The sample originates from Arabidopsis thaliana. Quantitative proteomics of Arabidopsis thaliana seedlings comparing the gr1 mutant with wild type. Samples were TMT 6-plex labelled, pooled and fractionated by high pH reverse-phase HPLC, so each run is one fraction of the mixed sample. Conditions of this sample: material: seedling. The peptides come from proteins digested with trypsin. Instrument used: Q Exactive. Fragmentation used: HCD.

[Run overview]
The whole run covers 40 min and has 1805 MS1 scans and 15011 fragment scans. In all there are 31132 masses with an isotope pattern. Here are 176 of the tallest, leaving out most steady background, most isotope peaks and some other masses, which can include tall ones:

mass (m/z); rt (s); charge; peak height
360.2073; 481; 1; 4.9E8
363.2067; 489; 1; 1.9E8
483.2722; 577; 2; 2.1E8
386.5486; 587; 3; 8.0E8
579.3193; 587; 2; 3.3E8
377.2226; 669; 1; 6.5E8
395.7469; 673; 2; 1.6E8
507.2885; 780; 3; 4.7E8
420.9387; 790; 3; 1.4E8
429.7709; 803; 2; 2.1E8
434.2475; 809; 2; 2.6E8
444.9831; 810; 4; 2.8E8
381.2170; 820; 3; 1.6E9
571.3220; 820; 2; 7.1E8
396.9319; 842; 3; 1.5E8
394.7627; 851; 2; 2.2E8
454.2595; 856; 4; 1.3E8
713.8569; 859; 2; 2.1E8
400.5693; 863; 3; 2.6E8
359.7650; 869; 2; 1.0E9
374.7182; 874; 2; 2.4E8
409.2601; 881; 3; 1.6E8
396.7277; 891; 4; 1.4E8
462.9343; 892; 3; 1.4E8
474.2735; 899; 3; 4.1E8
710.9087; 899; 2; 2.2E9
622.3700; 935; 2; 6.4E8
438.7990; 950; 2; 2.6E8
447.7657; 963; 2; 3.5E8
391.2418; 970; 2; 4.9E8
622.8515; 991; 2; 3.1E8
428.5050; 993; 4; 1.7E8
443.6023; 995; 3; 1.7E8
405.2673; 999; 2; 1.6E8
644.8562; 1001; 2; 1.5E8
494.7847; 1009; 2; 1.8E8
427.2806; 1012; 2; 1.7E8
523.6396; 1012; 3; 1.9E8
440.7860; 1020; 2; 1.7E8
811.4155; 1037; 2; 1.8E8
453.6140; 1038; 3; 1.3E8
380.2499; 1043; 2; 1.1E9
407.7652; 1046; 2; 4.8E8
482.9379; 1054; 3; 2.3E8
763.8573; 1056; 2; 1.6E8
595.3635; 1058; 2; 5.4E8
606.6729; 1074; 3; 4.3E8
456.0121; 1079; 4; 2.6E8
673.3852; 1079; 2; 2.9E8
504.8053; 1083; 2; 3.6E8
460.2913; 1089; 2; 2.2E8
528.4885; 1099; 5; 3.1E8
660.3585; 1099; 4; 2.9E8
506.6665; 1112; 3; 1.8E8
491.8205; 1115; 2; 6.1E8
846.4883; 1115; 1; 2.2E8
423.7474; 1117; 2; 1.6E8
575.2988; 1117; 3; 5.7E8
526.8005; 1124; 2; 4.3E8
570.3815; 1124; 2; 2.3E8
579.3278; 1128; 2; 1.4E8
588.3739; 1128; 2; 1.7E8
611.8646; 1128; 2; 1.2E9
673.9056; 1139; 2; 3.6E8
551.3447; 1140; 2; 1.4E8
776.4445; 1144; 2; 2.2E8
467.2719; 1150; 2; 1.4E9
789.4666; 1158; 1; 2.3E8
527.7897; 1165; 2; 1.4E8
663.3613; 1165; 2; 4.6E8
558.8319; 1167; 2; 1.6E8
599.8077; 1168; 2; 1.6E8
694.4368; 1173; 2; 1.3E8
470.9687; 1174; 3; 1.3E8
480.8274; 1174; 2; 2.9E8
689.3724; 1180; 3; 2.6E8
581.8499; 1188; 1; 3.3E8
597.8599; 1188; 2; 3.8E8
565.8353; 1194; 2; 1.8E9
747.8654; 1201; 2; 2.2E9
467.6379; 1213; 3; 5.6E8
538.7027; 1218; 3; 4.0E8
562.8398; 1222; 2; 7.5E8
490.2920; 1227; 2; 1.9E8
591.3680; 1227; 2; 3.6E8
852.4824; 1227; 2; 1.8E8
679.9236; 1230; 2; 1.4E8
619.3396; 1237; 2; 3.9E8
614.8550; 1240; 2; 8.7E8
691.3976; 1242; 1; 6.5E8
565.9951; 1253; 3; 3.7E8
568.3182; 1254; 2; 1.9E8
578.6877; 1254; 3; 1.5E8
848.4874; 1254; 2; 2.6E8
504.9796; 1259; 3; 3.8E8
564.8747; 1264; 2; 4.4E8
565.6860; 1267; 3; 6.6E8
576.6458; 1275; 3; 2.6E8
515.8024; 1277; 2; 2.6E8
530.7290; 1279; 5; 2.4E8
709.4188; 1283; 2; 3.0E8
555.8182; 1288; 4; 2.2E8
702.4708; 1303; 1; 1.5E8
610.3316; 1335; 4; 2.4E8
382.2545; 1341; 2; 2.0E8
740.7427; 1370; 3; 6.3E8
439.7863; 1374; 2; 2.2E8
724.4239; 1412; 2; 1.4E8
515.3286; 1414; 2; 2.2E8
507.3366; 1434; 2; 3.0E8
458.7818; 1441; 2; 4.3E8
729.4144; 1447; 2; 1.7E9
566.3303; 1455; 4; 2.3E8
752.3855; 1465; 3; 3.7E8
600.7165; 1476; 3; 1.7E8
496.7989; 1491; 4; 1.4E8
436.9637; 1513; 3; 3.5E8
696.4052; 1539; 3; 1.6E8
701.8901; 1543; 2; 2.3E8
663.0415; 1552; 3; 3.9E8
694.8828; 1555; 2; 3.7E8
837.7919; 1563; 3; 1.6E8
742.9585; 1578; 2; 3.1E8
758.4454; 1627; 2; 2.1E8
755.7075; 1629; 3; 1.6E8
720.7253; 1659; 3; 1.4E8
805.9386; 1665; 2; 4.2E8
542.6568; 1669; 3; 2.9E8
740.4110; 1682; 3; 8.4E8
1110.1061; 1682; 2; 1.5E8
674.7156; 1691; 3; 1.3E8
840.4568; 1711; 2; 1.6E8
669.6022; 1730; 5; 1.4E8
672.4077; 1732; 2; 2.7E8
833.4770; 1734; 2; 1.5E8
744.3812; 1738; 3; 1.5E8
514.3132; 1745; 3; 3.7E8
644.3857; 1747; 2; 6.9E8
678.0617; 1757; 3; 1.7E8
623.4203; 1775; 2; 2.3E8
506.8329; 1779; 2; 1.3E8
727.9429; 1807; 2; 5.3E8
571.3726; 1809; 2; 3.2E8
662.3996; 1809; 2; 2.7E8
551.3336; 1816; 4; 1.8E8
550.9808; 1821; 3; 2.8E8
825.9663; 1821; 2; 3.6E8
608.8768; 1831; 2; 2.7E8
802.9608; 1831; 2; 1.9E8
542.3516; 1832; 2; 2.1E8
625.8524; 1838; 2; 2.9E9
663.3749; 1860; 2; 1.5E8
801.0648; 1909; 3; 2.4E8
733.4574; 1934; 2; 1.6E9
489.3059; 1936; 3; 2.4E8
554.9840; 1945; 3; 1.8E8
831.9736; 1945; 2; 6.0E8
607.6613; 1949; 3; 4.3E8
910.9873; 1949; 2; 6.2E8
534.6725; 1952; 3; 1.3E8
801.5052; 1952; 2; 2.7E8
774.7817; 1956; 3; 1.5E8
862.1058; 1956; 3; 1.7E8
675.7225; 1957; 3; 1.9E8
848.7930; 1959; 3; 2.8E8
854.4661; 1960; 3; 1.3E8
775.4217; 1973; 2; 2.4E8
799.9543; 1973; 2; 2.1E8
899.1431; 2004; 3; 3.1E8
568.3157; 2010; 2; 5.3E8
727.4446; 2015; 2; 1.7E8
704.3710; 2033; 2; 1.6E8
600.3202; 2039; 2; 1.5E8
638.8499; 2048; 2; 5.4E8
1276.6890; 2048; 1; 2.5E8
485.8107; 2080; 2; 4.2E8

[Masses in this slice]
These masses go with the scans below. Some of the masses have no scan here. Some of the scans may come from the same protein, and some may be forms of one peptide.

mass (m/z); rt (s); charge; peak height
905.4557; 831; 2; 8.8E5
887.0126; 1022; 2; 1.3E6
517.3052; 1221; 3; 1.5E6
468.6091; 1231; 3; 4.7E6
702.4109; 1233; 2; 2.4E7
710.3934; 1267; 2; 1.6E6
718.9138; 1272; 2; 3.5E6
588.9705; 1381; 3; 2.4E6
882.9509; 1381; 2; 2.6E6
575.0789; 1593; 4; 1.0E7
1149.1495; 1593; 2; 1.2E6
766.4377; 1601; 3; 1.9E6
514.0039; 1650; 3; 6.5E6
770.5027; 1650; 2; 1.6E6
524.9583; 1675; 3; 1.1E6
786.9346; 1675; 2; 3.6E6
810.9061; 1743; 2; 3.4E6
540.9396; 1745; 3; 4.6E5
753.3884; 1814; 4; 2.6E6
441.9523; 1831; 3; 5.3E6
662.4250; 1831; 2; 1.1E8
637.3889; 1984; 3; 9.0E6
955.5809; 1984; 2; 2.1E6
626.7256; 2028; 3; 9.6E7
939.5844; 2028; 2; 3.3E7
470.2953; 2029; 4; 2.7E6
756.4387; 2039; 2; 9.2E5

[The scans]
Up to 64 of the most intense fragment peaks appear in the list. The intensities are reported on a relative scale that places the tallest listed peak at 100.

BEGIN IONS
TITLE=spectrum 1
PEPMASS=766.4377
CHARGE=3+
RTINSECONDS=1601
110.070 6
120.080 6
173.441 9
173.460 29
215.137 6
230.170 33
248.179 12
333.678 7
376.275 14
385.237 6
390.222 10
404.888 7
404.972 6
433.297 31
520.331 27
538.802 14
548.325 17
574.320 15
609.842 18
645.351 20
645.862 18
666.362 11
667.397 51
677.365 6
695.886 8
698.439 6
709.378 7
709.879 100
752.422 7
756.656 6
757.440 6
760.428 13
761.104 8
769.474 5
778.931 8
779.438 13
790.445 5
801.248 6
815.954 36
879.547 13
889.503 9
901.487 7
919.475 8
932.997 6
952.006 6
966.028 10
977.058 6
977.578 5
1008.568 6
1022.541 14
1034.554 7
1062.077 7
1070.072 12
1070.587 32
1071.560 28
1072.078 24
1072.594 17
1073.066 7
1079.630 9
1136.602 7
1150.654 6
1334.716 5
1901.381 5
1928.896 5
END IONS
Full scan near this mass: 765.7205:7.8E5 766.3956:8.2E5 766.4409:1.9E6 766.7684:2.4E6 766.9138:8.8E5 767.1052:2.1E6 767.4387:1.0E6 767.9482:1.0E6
Annotation:
imm(F)	120.080
whole tag	230.170
y1	376.275
y2	433.297
y3	520.331
b6(2+)	538.802
b7(2+)	574.320
b8(2+)	609.842
b9(2+)	645.351
y4	667.397
b10(2+)	709.879
precursor-H2O(3+)	760.428
b12(2+)	815.954
y6	879.547
b14(2+)	932.997
y15(2+)	977.058
y8	1079.630
y9	1150.654
Ranking:
- [TMT6plex]-DSGK[TMT6plex]TEAAAEIVFSGK[TMT6plex] [99%]
Source protein: hypothetical protein (AN1_LOCUS6189, A0A654EN28)

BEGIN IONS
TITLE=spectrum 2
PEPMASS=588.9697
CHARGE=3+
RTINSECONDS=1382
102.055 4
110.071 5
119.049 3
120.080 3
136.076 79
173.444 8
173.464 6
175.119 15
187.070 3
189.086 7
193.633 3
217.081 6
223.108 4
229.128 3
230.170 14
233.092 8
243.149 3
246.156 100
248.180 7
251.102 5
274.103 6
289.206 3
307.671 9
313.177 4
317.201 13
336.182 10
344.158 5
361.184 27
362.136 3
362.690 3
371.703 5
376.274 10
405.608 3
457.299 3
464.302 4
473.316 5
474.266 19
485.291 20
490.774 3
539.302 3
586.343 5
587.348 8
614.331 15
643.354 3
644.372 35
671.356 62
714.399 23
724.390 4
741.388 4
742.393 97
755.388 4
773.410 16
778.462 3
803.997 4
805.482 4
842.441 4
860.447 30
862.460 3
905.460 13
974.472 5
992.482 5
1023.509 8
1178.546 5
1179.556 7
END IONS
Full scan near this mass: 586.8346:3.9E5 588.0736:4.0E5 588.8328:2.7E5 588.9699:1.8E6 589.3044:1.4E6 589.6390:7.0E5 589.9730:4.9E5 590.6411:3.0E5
Annotation:
imm(E)	102.055
imm(Y)	136.076
y1	175.119
internal-EG	187.070
internal-SE-CO	189.086
internal-SE	217.081
internal-YS-CO	223.108
y2-NH3	229.128
whole tag	230.170
internal-YS-H2O	233.092
y2	246.156
internal-YS	251.102
internal-SEG	274.103
a1	289.206
b1	317.201
y3-NH3	344.158
y3	361.184
a3	457.299
y4	474.266
b3	485.291
y5	587.348
b4	614.331
y6	644.372
b5	671.356
a6	714.399
b6-H2O	724.390
b6	742.393
y7	773.410
y8-H2O	842.441
y8	860.447
b7	905.460
b8-H2O	974.472
b8	992.482
y9	1023.509
b10	1178.546
b10 iso1	1179.556
Ranking:
- [TMT6plex]-SPAEGAYSEGLLN[Deamidated]AR [99%]
Source protein: hypothetical protein (AN1_LOCUS6189, A0A654EN28)

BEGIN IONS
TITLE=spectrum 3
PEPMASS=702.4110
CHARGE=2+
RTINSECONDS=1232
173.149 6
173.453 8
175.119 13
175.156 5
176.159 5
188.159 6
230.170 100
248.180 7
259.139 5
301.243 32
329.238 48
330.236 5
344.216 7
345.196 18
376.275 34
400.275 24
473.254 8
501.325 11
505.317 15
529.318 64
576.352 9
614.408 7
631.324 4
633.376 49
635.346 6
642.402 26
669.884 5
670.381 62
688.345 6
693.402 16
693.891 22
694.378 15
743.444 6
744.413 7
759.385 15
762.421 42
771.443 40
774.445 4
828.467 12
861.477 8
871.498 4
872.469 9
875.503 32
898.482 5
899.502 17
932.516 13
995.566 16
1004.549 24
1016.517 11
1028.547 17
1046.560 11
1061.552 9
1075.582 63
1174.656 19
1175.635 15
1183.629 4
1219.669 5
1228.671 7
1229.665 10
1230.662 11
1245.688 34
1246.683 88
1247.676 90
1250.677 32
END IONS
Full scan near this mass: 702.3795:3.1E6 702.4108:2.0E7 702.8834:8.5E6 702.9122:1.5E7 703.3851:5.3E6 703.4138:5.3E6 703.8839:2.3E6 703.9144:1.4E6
Annotation:
whole tag	230.170
a1	301.243
b1	329.238
y1	376.275
b2	400.275
a3	501.325
y2	505.317
b3	529.318
y3	576.352
a4	614.408
y4	633.376
b4	642.402
precursor-H2O(2+)	693.402
precursor-NH3(2+)	693.891
a5	743.444
y5-H2O	744.413
y5	762.421
b5	771.443
b6	828.467
y6	875.503
b7	899.502
y7	1004.549
b8	1028.547
y8	1075.582
Ranking:
- [TMT6plex]-VAEIEGAEK[TMT6plex] [99%]
Source protein: T-complex protein 1 subunit beta (CCT2, Q940P8)

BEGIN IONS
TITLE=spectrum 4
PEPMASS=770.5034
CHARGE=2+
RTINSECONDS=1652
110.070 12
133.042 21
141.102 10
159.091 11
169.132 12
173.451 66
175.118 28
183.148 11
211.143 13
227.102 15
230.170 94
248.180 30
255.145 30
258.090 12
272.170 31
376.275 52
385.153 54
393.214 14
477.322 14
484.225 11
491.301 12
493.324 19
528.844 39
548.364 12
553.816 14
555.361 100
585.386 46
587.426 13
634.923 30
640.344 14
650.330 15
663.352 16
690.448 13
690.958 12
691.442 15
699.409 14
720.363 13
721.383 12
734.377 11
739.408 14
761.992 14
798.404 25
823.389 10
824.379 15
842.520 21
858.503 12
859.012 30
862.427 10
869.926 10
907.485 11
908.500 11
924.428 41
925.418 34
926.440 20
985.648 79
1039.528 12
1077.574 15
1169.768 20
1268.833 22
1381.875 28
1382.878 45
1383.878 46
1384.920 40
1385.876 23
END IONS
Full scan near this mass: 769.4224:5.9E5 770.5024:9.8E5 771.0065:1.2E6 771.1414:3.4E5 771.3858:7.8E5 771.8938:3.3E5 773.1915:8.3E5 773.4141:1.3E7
Annotation:
y1	175.118
whole tag	230.170
y2-NH3	255.145
y2	272.170
b5(2+)	493.324
b6(2+)	528.844
y5	555.361
b7(2+)	585.386
b1	587.426
b8(2+)	634.923
precursor-NH3(2+)	761.992
b5	985.648
b7	1169.768
b8	1268.833
Ranking:
- [TMT6plex]-K[TMT6plex]GLLDAIVPR [98%]
Source protein: Acetyl-coenzyme A carboxylase carboxyl transferase subunit beta, chloroplastic (accD, P56765)

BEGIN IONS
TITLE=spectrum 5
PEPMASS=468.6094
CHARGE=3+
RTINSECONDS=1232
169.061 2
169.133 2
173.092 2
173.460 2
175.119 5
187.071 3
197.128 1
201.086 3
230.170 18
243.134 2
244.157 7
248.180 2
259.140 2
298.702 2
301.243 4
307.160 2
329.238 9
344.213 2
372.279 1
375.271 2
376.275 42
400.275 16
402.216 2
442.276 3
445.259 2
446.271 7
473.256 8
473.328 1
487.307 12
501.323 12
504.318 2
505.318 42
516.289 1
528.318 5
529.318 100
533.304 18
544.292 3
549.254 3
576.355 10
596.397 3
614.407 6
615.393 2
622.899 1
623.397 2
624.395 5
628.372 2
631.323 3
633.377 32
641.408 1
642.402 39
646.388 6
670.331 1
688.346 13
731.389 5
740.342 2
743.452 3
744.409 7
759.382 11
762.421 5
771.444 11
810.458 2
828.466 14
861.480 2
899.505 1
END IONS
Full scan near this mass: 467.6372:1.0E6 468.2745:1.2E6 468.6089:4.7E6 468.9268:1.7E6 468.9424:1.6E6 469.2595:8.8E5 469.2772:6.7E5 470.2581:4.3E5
The same neutral mass as scan 3, at another charge and at about the same time. Recurring here: that scan's b5, b6, b7, y1, y2, y3, y4 and y5.
Annotation:
internal-EG-H2O	169.061
internal-AE-CO	173.092
internal-EG	187.071
internal-AE	201.086
whole tag	230.170
internal-EI	243.134
y2-H2O(2+)	244.157
a1	301.243
b1	329.238
a2	372.279
y1	376.275
b2	400.275
y2-H2O	487.307
a3	501.323
y2	505.318
b3	529.318
y3	576.355
a4	614.407
b4-H2O	624.395
y4	633.377
b4	642.402
a5	743.452
y5-H2O	744.409
y5	762.421
b5	771.444
b6-H2O	810.458
b6	828.466
b7	899.505
Ranking:
- [TMT6plex]-VAEIEGAEK[TMT6plex] [99%]
Source protein: T-complex protein 1 subunit beta (CCT2, Q940P8)

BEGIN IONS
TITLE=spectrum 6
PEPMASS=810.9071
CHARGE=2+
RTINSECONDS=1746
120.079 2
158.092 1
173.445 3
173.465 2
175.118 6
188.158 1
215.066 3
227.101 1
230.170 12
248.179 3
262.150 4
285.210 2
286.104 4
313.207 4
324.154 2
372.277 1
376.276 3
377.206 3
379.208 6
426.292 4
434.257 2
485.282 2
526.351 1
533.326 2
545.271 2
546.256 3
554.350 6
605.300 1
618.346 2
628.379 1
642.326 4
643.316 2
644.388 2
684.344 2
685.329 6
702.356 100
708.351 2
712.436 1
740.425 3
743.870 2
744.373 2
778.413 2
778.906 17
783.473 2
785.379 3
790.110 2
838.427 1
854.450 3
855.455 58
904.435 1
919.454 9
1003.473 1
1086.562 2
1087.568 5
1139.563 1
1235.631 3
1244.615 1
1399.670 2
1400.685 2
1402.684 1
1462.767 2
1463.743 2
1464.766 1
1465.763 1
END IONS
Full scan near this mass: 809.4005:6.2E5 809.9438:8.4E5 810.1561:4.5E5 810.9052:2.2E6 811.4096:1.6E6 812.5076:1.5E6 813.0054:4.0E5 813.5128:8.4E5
Annotation:
imm(F)	120.079
y1-NH3	158.092
y1	175.118
internal-PE	227.101
whole tag	230.170
internal-PPE	324.154
b1	377.206
y3	379.208
b2-CH4SO	426.292
b3-CH4SO	554.350
y5	605.300
b3	618.346
y6-H2O	684.344
y6-NH3	685.329
y6	702.356
b4-CH4SO	740.425
precursor-CH4SO(2+)	778.906
b5-CH4SO	855.455
b5	919.454
y8	1003.473
y10	1244.615
Ranking:
- [TMT6plex]-M[Oxidation]LQWDPPEFGR [99%]
Source protein: Fructokinase-like 1, chloroplastic (FLN1, Q9M394)

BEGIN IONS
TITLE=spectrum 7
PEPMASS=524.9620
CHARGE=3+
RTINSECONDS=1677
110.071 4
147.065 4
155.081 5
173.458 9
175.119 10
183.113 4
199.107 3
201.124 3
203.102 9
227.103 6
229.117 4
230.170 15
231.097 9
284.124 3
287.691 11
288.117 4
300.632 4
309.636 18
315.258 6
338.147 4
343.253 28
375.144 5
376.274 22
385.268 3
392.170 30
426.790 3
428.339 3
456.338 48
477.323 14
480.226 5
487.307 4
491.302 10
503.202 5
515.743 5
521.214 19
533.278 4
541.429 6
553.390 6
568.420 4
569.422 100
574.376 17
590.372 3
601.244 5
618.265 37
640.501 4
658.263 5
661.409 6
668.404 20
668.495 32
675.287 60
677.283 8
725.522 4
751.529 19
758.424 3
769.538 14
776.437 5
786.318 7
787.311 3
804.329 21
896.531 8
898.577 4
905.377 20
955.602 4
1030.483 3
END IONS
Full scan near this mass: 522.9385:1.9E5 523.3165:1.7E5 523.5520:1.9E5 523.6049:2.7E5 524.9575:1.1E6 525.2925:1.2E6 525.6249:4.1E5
Annotation:
internal-GP	155.081
y1	175.119
internal-VT-H2O	183.113
internal-PE-CO	199.107
internal-VT	201.124
internal-TE-CO	203.102
internal-PE	227.103
whole tag	230.170
internal-TE	231.097
internal-EGP	284.124
internal-TEG	288.117
y5-H2O(2+)	300.632
y5(2+)	309.636
a1	315.258
y6(2+)	338.147
b1	343.253
y3-NH3	375.144
y3	392.170
a2	428.339
b2	456.338
y4-H2O	503.202
y4	521.214
a3	541.429
b3	569.422
y5-NH3	601.244
y5	618.265
y6-NH3	658.263
b4	668.495
y6	675.287
b5-H2O	751.529
b5	769.538
y7-H2O	786.318
y7	804.329
b6	898.577
y8	905.377
b7	955.602
Ranking:
- [TMT6plex]-LLLVTEGPEGC[Carbamidomethyl]R [90%]
Source protein: Probable fructokinase-6, chloroplastic (At1g66430, Q9C524)

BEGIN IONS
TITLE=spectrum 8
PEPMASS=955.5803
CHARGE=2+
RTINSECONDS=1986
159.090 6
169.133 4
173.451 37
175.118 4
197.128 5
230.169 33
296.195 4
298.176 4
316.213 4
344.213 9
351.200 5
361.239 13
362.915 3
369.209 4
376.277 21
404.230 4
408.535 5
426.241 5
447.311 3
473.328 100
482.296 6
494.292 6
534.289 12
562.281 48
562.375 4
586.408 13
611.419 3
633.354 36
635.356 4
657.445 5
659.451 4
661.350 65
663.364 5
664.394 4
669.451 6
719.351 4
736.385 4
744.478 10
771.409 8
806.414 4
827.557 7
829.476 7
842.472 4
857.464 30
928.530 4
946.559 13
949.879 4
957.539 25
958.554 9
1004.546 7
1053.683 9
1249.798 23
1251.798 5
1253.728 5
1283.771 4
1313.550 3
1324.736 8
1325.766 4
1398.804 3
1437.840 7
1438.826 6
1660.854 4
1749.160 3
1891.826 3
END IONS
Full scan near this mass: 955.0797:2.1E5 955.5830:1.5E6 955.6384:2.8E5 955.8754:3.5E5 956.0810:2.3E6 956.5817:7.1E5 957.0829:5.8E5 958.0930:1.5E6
Annotation:
imm(W)	159.090
internal-VP-CO	169.133
internal-VP	197.128
whole tag	230.169
internal-VPV	296.195
internal-PLS	298.176
a1	316.213
b1	344.213
y1	376.277
y2	473.328
internal-PLSAL	482.296
a2	534.289
b2	562.281
y3	586.408
a3	633.354
y4	657.445
b3	661.350
y5	744.478
a5	829.476
b5	857.464
precursor-H2O(2+)	946.559
y8	1053.683
y10	1249.798
b9	1253.728
b10	1324.736
b11	1437.840
Ranking:
- [TMT6plex]-NW[Dioxidation]VPVVPLSALPK[TMT6plex] [90%]
Source protein: hypothetical protein (AN1_LOCUS6189, A0A654EN28)

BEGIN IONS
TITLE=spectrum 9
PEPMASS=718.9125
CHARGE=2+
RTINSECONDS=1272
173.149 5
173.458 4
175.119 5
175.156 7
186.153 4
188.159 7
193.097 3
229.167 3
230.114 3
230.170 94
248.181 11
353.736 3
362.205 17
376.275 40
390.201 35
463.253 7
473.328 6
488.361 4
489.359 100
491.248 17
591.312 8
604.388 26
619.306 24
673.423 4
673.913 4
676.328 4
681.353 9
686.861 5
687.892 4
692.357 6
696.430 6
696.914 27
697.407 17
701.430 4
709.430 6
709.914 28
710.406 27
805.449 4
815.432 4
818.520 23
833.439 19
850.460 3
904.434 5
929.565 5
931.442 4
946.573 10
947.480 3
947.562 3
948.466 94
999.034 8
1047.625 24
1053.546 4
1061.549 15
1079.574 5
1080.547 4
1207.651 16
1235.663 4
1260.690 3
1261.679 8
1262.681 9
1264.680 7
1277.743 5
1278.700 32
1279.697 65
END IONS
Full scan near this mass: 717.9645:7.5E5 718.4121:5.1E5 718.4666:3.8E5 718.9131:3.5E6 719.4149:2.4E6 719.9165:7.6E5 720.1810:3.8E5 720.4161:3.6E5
Annotation:
internal-TQ	230.114
whole tag	230.170
a1	362.205
y1	376.275
b1	390.201
a2	463.253
y2	489.359
b2	491.248
a3	591.312
y3	604.388
b3	619.306
a5	805.449
b5-H2O	815.432
y5	818.520
b5	833.439
b6-NH3	931.442
y6	946.573
b6	948.466
y7	1047.625
b7	1061.549
Ranking:
- [TMT6plex]-C[Carbamidomethyl]TQTLDLK[TMT6plex] [99%]
Source protein: Enhancer of mRNA-decapping protein 4 (VCS, Q9LTT8) (or a close relative)

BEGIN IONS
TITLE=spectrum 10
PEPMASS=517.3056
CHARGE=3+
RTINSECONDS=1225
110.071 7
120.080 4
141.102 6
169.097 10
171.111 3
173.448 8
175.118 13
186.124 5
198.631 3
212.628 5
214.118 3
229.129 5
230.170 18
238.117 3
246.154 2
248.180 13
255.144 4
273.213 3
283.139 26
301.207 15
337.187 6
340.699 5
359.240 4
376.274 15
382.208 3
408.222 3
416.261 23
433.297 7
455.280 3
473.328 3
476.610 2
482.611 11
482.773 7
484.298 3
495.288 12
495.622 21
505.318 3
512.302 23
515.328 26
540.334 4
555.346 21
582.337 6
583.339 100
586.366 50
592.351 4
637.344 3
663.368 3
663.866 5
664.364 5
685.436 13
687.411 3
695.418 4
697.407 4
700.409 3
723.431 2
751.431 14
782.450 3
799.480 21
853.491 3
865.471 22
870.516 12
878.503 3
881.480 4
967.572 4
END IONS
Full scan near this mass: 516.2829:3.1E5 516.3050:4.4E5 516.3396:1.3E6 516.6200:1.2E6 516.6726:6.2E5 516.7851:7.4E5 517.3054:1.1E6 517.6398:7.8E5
Annotation:
internal-AP-CO	141.102
internal-AP	169.097
internal-VA	171.111
y1	175.118
internal-NV-CO	186.124
internal-NV	214.118
y2-NH3	229.129
whole tag	230.170
y2	246.154
a1	273.213
internal-PAN	283.139
b1	301.207
y3	359.240
internal-PANV	382.208
y4	416.261
b3	455.280
b4	512.302
y5	515.328
a5	555.346
b5	583.339
y6	586.366
y7	685.436
a7	723.431
b7	751.431
y8-NH3	782.450
y8	799.480
y9-NH3	853.491
b8	865.471
y9	870.516
y10	967.572
Ranking:
- [TMT6plex]-APGGAPANVAVGIAR [99%]
Source protein: Probable fructokinase-6, chloroplastic (At1g66430, Q9C524)

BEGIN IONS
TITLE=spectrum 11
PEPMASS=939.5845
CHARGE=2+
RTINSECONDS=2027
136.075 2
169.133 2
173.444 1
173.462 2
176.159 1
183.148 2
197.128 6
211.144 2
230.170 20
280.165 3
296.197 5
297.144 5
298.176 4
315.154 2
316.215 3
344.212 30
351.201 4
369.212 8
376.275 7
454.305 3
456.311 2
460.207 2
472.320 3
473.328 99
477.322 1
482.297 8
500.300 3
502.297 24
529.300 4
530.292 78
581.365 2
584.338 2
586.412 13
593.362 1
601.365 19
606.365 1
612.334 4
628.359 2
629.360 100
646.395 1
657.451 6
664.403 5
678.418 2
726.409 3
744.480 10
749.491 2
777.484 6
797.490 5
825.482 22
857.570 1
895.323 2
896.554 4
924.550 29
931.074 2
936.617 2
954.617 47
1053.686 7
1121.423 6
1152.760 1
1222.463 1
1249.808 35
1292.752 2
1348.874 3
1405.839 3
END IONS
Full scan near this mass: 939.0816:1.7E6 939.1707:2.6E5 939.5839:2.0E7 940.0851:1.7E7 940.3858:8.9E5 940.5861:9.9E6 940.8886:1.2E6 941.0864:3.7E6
Relative to scan 8, this peptide measures about 31.99 Da lighter. Shared peaks include scan 8's b1, y1, y2, y3, y4, y5, y8 and y10. Moved by the same mass: scan 8's b2 to 530.292, b3 to 629.360, b5 to 825.482, b10 to 1292.752, b11 to 1405.839.
Annotation:
internal-VP-CO	169.133
internal-PL-CO	183.148
internal-VP	197.128
internal-PL	211.144
whole tag	230.170
internal-PLS-H2O	280.165
internal-VPV	296.197
internal-PLS	298.176
a1	316.215
b1	344.212
internal-PLSA	369.212
y1	376.275
y2	473.328
internal-PLSAL	482.297
a2	502.297
b2	530.292
y3	586.412
internal-PVVPLS	593.362
a3	601.365
b3-NH3	612.334
b3	629.360
y4	657.451
b4	726.409
y5	744.480
a5	797.490
b5	825.482
y6	857.570
a6	896.554
b6	924.550
precursor-NH3(2+)	931.074
y7	954.617
y8	1053.686
y9	1152.760
y10	1249.808
b10	1292.752
y11	1348.874
b11	1405.839
Ranking:
- [TMT6plex]-NWVPVVPLSALPK[TMT6plex] [99%]
Source protein: hypothetical protein (AN1_LOCUS6189, A0A654EN28)

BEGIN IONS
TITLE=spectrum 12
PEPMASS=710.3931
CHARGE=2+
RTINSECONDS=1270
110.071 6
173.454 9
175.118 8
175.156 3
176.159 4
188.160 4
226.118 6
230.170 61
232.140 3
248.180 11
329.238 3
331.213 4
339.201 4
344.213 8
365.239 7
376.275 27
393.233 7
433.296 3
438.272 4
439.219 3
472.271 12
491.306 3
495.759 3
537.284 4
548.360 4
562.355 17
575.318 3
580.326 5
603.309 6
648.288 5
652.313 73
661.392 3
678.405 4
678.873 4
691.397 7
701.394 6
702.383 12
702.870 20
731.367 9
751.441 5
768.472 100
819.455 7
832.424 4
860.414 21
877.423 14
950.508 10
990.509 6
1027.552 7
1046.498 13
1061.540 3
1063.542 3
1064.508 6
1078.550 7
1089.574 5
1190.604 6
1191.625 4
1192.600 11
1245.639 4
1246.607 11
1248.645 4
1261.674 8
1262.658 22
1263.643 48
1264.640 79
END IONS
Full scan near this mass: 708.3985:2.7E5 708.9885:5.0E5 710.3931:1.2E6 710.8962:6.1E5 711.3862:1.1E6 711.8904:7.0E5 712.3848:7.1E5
Annotation:
y1	175.118
whole tag	230.170
y2	232.140
internal-PQL	339.201
a1	365.239
b1	393.233
internal-PQLV	438.272
b3	537.284
b4	652.313
y7-NH3	751.441
y7	768.472
b6	877.423
b7	990.509
y10	1027.552
b8	1089.574
Ranking:
- [TMT6plex]-YGSDPQLVVGR [99%]
Source protein: Enhancer of mRNA-decapping protein 4 (VCS, Q9LTT8)
Apparently also in the isolation window: [TMT6plex]-NQMQEWK[TMT6plex] (2+, m/z 711.39): y1 376.275, b2 472.271, y2 562.355, b3 603.309, y3 691.397, b4 731.367, y4 819.455, b5 860.414, y6 1078.550

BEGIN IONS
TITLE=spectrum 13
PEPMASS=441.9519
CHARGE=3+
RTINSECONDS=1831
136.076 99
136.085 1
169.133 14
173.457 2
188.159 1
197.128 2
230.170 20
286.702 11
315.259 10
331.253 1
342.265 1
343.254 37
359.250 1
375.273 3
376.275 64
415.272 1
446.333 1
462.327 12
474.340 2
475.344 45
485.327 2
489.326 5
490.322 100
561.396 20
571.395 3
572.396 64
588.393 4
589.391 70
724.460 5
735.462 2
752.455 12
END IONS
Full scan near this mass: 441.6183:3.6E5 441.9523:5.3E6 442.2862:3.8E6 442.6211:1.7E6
Annotation:
imm(Y)	136.076
internal-PV-CO	169.133
internal-PV	197.128
whole tag	230.170
y3(2+)	286.702
a1	315.259
b1	343.254
y1-NH3	359.250
y1	376.275
a2	462.327
y2	475.344
b2	490.322
a3	561.396
y3	572.396
b3	589.391
a4	724.460
y4	735.462
b4	752.455
Ranking:
- [TMT6plex]-LFVYPVK[TMT6plex] [99%]
Source protein: hypothetical protein (AN1_LOCUS6189, A0A654EN28)

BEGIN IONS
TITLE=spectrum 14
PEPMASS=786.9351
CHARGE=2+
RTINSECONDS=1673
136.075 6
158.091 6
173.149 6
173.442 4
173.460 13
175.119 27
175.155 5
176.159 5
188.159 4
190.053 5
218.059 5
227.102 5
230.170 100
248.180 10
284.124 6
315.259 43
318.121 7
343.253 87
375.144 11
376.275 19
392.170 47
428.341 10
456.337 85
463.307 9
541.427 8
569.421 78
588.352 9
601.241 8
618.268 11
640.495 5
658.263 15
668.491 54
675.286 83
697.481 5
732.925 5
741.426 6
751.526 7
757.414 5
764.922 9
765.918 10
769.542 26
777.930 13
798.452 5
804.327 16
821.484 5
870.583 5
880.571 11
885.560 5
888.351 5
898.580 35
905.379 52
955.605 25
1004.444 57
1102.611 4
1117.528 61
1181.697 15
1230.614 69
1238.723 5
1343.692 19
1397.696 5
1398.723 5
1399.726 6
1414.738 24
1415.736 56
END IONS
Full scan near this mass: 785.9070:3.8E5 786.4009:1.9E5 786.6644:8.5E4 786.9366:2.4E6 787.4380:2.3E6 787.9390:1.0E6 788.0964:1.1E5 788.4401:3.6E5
The same neutral mass as scan 7, in a different charge state and at about the same time. The peaks in common include scan 7's b6, b7, y1, y3, y5, y6, y7 and y8.
Annotation:
y1-NH3	158.091
y1	175.119
internal-GC[Carbamidomethyl]	218.059
internal-PE	227.102
whole tag	230.170
internal-EGP	284.124
a1	315.259
y2-NH3	318.121
b1	343.253
y3-NH3	375.144
y3	392.170
a2	428.341
b2	456.337
a3	541.427
b3	569.421
y5-NH3	601.241
y5	618.268
a4	640.495
y6-NH3	658.263
b4	668.491
y6	675.286
b5-H2O	751.526
b5	769.542
precursor-H2O(2+)	777.930
y7	804.327
a6	870.583
b6-H2O	880.571
y8-NH3	888.351
b6	898.580
y8	905.379
b7	955.605
y9	1004.444
y10	1117.528
b9	1181.697
y11	1230.614
b10	1238.723
Ranking:
- [TMT6plex]-LLLVTEGPEGC[Carbamidomethyl]R [99%]
Source protein: Probable fructokinase-6, chloroplastic (At1g66430, Q9C524)

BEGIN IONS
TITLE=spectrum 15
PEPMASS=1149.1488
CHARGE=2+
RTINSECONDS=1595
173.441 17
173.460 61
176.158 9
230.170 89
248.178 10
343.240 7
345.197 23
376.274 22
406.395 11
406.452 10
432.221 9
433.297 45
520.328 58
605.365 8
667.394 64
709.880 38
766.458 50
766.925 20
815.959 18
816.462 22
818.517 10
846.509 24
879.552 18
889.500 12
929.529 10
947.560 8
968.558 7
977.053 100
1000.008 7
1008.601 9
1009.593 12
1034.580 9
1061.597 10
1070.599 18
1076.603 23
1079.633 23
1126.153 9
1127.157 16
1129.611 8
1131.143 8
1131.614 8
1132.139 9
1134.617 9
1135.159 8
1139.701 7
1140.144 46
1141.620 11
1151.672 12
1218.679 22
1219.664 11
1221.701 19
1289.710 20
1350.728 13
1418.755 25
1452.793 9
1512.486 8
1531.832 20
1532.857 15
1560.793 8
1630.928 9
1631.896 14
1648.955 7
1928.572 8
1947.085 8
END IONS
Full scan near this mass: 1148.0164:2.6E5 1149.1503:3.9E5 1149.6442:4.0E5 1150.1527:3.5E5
The same neutral mass as scan 1, at another charge and at about the same time. The peaks in common include scan 1's b12(2+), y1, y2, y3, y4, y6, y8 and y15(2+).
Annotation:
whole tag	230.170
b1	345.197
y1	376.274
b2	432.221
y2	433.297
y3	520.328
y4	667.394
b10(2+)	709.880
y5	766.458
b12(2+)	815.959
b12(2+) iso1	816.462
a4	818.517
b4	846.509
y6	879.552
b13(2+)	889.500
b5-H2O	929.529
b5	947.560
y15-NH3(2+)	968.558
y15(2+)	977.053
y7	1008.601
b6	1076.603
y8	1079.633
b7-H2O	1129.611
precursor-H2O(2+)	1140.144
b8	1218.679
y10	1221.701
b9	1289.710
y11	1350.728
b10	1418.755
b11	1531.832
b12	1630.928
Ranking:
- [TMT6plex]-DSGK[TMT6plex]TEAAAEIVFSGK[TMT6plex] [99%]
Source protein: hypothetical protein (AN1_LOCUS6189, A0A654EN28)

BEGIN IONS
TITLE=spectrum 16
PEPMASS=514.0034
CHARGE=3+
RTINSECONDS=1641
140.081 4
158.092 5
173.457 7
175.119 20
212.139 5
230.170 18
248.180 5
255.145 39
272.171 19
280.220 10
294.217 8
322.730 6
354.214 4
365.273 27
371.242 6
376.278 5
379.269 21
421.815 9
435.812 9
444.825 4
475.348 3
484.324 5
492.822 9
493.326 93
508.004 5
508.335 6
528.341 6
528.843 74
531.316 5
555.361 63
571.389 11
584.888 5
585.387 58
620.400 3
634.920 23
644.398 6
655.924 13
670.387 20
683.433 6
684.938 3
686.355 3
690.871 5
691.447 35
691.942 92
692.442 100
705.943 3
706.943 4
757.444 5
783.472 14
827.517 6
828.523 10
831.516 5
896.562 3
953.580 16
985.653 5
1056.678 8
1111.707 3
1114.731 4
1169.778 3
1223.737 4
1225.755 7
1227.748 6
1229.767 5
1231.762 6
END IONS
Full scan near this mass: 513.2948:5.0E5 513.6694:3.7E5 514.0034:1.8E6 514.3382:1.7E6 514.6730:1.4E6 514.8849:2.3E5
The same neutral mass as scan 4, at another charge and at about the same time. Recurring here: scan 4's b5, b5(2+), b6(2+), b7(2+), b8(2+), y1, y2 and y5.
Annotation:
y1-NH3	158.092
y1	175.119
whole tag	230.170
y2-NH3	255.145
y2	272.171
b1(2+)	294.217
b2(2+)	322.730
y3-NH3	354.214
y3	371.242
b3(2+)	379.269
b4(2+)	435.812
y4	484.324
b5(2+)	493.326
precursor-H2O(3+)	508.004
precursor-NH3(3+)	508.335
b6(2+)	528.843
y5	555.361
b7(2+)	585.387
b8(2+)	634.920
y6	670.387
y7	783.472
y8	896.562
y9	953.580
b5	985.653
b6	1056.678
Ranking:
- [TMT6plex]-K[TMT6plex]GLLDAIVPR [99%]
Source protein: Acetyl-coenzyme A carboxylase carboxyl transferase subunit beta, chloroplastic (accD, P56765)

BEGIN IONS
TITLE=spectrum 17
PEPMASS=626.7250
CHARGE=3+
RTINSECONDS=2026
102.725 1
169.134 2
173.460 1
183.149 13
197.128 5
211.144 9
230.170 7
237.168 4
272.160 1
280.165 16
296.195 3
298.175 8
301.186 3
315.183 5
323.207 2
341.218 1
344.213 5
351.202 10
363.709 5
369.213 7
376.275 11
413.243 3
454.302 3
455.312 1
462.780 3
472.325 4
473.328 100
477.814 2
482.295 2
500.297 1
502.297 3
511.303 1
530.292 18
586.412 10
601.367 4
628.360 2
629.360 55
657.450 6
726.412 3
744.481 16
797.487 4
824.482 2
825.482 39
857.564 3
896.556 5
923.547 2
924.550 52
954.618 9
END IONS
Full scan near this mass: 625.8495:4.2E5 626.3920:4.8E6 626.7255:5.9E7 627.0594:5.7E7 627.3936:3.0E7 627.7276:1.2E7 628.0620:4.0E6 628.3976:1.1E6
The same neutral mass as scan 11, in a different charge state and at about the same time. The peaks in common include that scan's b6, y1, y2, y3, y4, y5, y6 and y7.
Annotation:
internal-VP-CO	169.134
internal-PL-CO	183.149
internal-VP	197.128
internal-PL	211.144
whole tag	230.170
y2(2+)	237.168
internal-LSA	272.160
internal-PLS-H2O	280.165
internal-VPV	296.195
internal-PLS	298.175
b1	344.213
internal-PLSA	369.213
y1	376.275
y2	473.328
y7(2+)	477.814
internal-PLSAL	482.295
a2	502.297
b2	530.292
y3	586.412
a3	601.367
b3	629.360
y4	657.450
b4	726.412
y5	744.481
a5	797.487
b5	825.482
y6	857.564
a6	896.556
b6	924.550
y7	954.618
Ranking:
- [TMT6plex]-NWVPVVPLSALPK[TMT6plex] [99%]
Source protein: hypothetical protein (AN1_LOCUS6189, A0A654EN28)

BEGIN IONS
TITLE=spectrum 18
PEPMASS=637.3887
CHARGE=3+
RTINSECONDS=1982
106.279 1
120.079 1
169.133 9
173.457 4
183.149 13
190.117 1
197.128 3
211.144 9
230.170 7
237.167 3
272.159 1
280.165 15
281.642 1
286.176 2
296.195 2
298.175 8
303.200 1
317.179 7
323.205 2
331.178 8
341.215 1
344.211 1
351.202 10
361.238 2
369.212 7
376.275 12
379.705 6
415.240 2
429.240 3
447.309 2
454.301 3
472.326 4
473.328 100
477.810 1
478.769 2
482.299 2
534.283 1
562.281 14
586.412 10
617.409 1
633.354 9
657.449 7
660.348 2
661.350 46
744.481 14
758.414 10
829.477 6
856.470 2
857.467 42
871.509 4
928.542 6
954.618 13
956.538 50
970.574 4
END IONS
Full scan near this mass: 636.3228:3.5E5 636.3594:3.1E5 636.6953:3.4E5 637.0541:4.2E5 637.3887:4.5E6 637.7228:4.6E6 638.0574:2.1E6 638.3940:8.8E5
The same neutral mass as scan 8, at another charge and at about the same time. Shared peaks include that scan's b2, b3, b5, y1, y2, y3, y4 and y5.
Annotation:
internal-VP-CO	169.133
internal-PL-CO	183.149
internal-VP	197.128
internal-PL	211.144
whole tag	230.170
y2(2+)	237.167
internal-LSA	272.159
internal-PLS-H2O	280.165
internal-VPV	296.195
internal-PLS	298.175
b1	344.211
internal-PLSA	369.212
y1	376.275
y2	473.328
y7(2+)	477.810
internal-PLSAL	482.299
a2	534.283
b2	562.281
y3	586.412
a3	633.354
y4	657.449
b3	661.350
y5	744.481
a5	829.477
b5	857.467
a6	928.542
y7	954.618
b6	956.538
Ranking:
- [TMT6plex]-NW[Dioxidation]VPVVPLSALPK[TMT6plex] [90%]
Source protein: hypothetical protein (AN1_LOCUS6189, A0A654EN28)

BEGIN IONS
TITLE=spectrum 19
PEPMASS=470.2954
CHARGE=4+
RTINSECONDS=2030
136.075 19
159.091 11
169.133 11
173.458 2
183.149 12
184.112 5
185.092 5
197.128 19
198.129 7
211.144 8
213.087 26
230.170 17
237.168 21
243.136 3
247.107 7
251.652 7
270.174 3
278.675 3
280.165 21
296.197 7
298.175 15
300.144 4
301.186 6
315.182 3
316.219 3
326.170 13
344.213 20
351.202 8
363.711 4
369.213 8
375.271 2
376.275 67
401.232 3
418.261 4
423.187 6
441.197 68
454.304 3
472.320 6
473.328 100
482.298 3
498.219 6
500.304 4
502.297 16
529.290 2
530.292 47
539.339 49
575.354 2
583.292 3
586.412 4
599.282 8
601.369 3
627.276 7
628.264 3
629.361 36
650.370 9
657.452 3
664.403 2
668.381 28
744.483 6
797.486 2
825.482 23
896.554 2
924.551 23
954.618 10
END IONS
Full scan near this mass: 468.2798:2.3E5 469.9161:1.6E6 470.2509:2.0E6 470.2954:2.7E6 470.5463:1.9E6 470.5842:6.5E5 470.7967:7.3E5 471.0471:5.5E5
Same neutral mass as scan 17, in a different charge state and at about the same time. Shared peaks include scan 17's b6, y1, y2, y2(2+), y3, y4, y5 and y7.
Annotation:
imm(W)	159.091
internal-VP-CO	169.133
internal-PL-CO	183.149
internal-VP	197.128
internal-PL	211.144
whole tag	230.170
y2(2+)	237.168
internal-PLS-H2O	280.165
internal-VPV	296.197
internal-PLS	298.175
a1	316.219
b1	344.213
internal-PLSA	369.213
y1	376.275
y2	473.328
internal-PLSAL	482.298
a2	502.297
b2	530.292
y3	586.412
a3	601.369
b3	629.361
y4	657.452
y5	744.483
a5	797.486
b5	825.482
a6	896.554
b6	924.551
y7	954.618
Ranking:
- [TMT6plex]-NWVPVVPLSALPK[TMT6plex] [99%]
Source protein: hypothetical protein (AN1_LOCUS6189, A0A654EN28)

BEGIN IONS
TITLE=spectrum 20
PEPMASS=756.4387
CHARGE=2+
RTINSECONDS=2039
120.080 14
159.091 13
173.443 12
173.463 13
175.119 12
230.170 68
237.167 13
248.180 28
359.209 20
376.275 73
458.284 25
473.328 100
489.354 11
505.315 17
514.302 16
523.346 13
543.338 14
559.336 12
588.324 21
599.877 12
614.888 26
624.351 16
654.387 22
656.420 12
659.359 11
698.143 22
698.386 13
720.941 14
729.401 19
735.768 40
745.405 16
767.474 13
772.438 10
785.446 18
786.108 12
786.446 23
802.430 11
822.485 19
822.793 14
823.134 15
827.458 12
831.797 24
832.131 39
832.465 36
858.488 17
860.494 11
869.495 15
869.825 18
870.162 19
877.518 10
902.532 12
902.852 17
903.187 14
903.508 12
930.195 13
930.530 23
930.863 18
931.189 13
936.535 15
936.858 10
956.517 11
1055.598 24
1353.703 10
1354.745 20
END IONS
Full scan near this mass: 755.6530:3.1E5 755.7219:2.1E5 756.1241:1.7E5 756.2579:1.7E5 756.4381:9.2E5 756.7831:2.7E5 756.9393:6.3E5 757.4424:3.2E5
Annotation:
imm(F)	120.080
imm(W)	159.091
whole tag	230.170
b1	359.209
y1	376.275
b2	458.284
y2	523.346
b3	559.336
y3	654.387
b4	745.405
y4	767.474
b5	858.488
y5-NH3	936.535
Ranking:
- [TMT6plex]-EVTWIMFK[TMT6plex] [99%]
Source protein: 5'-methylthioadenosine/S-adenosylhomocysteine nucleosidase (MTN2, Q7XA67)

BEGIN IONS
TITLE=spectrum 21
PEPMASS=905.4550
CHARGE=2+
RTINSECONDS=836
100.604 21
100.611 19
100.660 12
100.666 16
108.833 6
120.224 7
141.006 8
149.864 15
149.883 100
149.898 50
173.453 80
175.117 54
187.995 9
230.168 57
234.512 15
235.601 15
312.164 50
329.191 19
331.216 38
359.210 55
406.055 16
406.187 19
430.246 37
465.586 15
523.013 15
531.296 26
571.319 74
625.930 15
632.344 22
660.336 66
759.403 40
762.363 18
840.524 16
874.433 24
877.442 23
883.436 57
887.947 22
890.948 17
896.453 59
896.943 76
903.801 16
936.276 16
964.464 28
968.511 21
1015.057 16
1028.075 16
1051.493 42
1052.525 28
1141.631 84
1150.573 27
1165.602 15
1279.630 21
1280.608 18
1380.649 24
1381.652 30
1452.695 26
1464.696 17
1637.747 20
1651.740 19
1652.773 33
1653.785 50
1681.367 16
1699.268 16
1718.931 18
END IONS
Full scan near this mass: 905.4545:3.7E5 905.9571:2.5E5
Annotation:
y1	175.117
whole tag	230.168
y3-NH3	312.164
y3	329.191
a1	331.216
b1	359.210
b2	430.246
b3	531.296
a4	632.344
b4	660.336
b5	759.403
y9	877.442
precursor-H2O(2+)	896.453
precursor-NH3(2+)	896.943
y10	964.464
y11	1051.493
y12	1150.573
b12	1380.649
b12 iso1	1381.652
Ranking:
- [TMT6plex]-EATEVSSSSSVSTPGR [99%]
Source protein: hypothetical protein (AN1_LOCUS6189, A0A654EN28)

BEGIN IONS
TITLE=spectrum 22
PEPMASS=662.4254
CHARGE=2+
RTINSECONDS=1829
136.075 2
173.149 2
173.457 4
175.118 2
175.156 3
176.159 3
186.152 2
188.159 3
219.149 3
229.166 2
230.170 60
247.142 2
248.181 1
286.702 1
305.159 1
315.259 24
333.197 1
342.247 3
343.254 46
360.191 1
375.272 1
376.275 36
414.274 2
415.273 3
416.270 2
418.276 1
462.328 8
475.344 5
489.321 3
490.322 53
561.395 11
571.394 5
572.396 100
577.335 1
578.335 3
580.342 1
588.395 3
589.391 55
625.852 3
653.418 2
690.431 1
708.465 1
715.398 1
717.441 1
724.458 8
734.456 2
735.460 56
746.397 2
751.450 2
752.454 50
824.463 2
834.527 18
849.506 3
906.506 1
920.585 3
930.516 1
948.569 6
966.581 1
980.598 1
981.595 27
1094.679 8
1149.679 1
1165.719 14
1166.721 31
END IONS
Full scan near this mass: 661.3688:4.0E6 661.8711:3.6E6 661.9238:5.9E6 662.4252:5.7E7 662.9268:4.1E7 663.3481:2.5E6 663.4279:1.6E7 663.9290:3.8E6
The same neutral mass as scan 13, at another charge and at about the same time. Shared peaks include that scan's b1, b2, b3, b4, y1, y2, y3 and y4.
Annotation:
imm(Y)	136.075
internal-FV-CO	219.149
whole tag	230.170
internal-FV	247.142
a1	315.259
b1	343.254
internal-VYP	360.191
y1	376.275
a2	462.328
y2	475.344
b2	490.322
a3	561.395
y3	572.396
b3	589.391
precursor-H2O(2+)	653.418
a4	724.458
y4	735.460
b4	752.454
y5	834.527
b5	849.506
a6	920.585
b6	948.569
y6	981.595
Ranking:
- [TMT6plex]-LFVYPVK[TMT6plex] [99%]
Source protein: hypothetical protein (AN1_LOCUS6189, A0A654EN28)

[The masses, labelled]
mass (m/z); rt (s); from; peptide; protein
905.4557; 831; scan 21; [TMT6plex]-EATEVSSSSSVSTPGR; hypothetical protein (A0A654EN28)
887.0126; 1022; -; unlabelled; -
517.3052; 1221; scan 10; [TMT6plex]-APGGAPANVAVGIAR; At1g66430
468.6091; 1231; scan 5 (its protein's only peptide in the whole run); [TMT6plex]-VAEIEGAEK[TMT6plex]; CCT2 (rests on one peptide)
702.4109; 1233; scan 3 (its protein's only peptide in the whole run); [TMT6plex]-VAEIEGAEK[TMT6plex]; CCT2 (rests on one peptide)
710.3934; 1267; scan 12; [TMT6plex]-YGSDPQLVVGR; VCS
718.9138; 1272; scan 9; [TMT6plex]-C[Carbamidomethyl]TQTLDLK[TMT6plex]; VCS (or a close relative)
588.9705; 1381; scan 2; [TMT6plex]-SPAEGAYSEGLLN[Deamidated]AR; hypothetical protein (A0A654EN28)
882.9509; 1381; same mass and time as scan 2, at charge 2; [TMT6plex]-SPAEGAYSEGLLN[Deamidated]AR; hypothetical protein (A0A654EN28)
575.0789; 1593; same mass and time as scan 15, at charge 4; [TMT6plex]-DSGK[TMT6plex]TEAAAEIVFSGK[TMT6plex]; hypothetical protein (A0A654EN28)
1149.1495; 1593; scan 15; [TMT6plex]-DSGK[TMT6plex]TEAAAEIVFSGK[TMT6plex]; hypothetical protein (A0A654EN28)
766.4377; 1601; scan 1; [TMT6plex]-DSGK[TMT6plex]TEAAAEIVFSGK[TMT6plex]; hypothetical protein (A0A654EN28)
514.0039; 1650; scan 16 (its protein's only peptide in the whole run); [TMT6plex]-K[TMT6plex]GLLDAIVPR; accD (rests on one peptide)
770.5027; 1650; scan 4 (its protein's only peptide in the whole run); [TMT6plex]-K[TMT6plex]GLLDAIVPR; accD (rests on one peptide)
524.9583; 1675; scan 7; [TMT6plex]-LLLVTEGPEGC[Carbamidomethyl]R; At1g66430
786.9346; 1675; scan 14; [TMT6plex]-LLLVTEGPEGC[Carbamidomethyl]R; At1g66430
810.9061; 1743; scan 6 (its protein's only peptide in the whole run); [TMT6plex]-M[Oxidation]LQWDPPEFGR; FLN1 (rests on one peptide)
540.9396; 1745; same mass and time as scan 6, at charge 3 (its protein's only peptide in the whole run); [TMT6plex]-M[Oxidation]LQWDPPEFGR; FLN1 (rests on one peptide)
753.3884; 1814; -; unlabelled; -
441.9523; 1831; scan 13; [TMT6plex]-LFVYPVK[TMT6plex]; hypothetical protein (A0A654EN28)
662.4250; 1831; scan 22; [TMT6plex]-LFVYPVK[TMT6plex]; hypothetical protein (A0A654EN28)
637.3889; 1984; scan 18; [TMT6plex]-NW[Dioxidation]VPVVPLSALPK[TMT6plex]; hypothetical protein (A0A654EN28)
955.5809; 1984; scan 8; [TMT6plex]-NW[Dioxidation]VPVVPLSALPK[TMT6plex]; hypothetical protein (A0A654EN28)
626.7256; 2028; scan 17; [TMT6plex]-NWVPVVPLSALPK[TMT6plex]; hypothetical protein (A0A654EN28)
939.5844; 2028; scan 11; [TMT6plex]-NWVPVVPLSALPK[TMT6plex]; hypothetical protein (A0A654EN28)
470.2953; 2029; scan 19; [TMT6plex]-NWVPVVPLSALPK[TMT6plex]; hypothetical protein (A0A654EN28)
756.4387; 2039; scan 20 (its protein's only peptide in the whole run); [TMT6plex]-EVTWIMFK[TMT6plex]; MTN2 (rests on one peptide)

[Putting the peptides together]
- Scans 1, 2, 8, 11, 13, 15, 17, 18, 19, 21 and 22: 5 peptides of hypothetical protein (AN1_LOCUS6189, A0A654EN28). These scans cover residues 64-92, 121-135, 178-184 and 196-211 of its 287 residues.
- Scans 7, 10 and 14: 2 peptides of Probable fructokinase-6, chloroplastic (At1g66430, Q9C524). These scans cover residues 94-108 and 286-297 of its 384 residues.
- Scans 9 and 12: 2 peptides of Enhancer of mRNA-decapping protein 4 (VCS, Q9LTT8). These scans cover residues 192-202 and 452-459 of its 1344 residues. 1 of the peptides could also come from a close relative.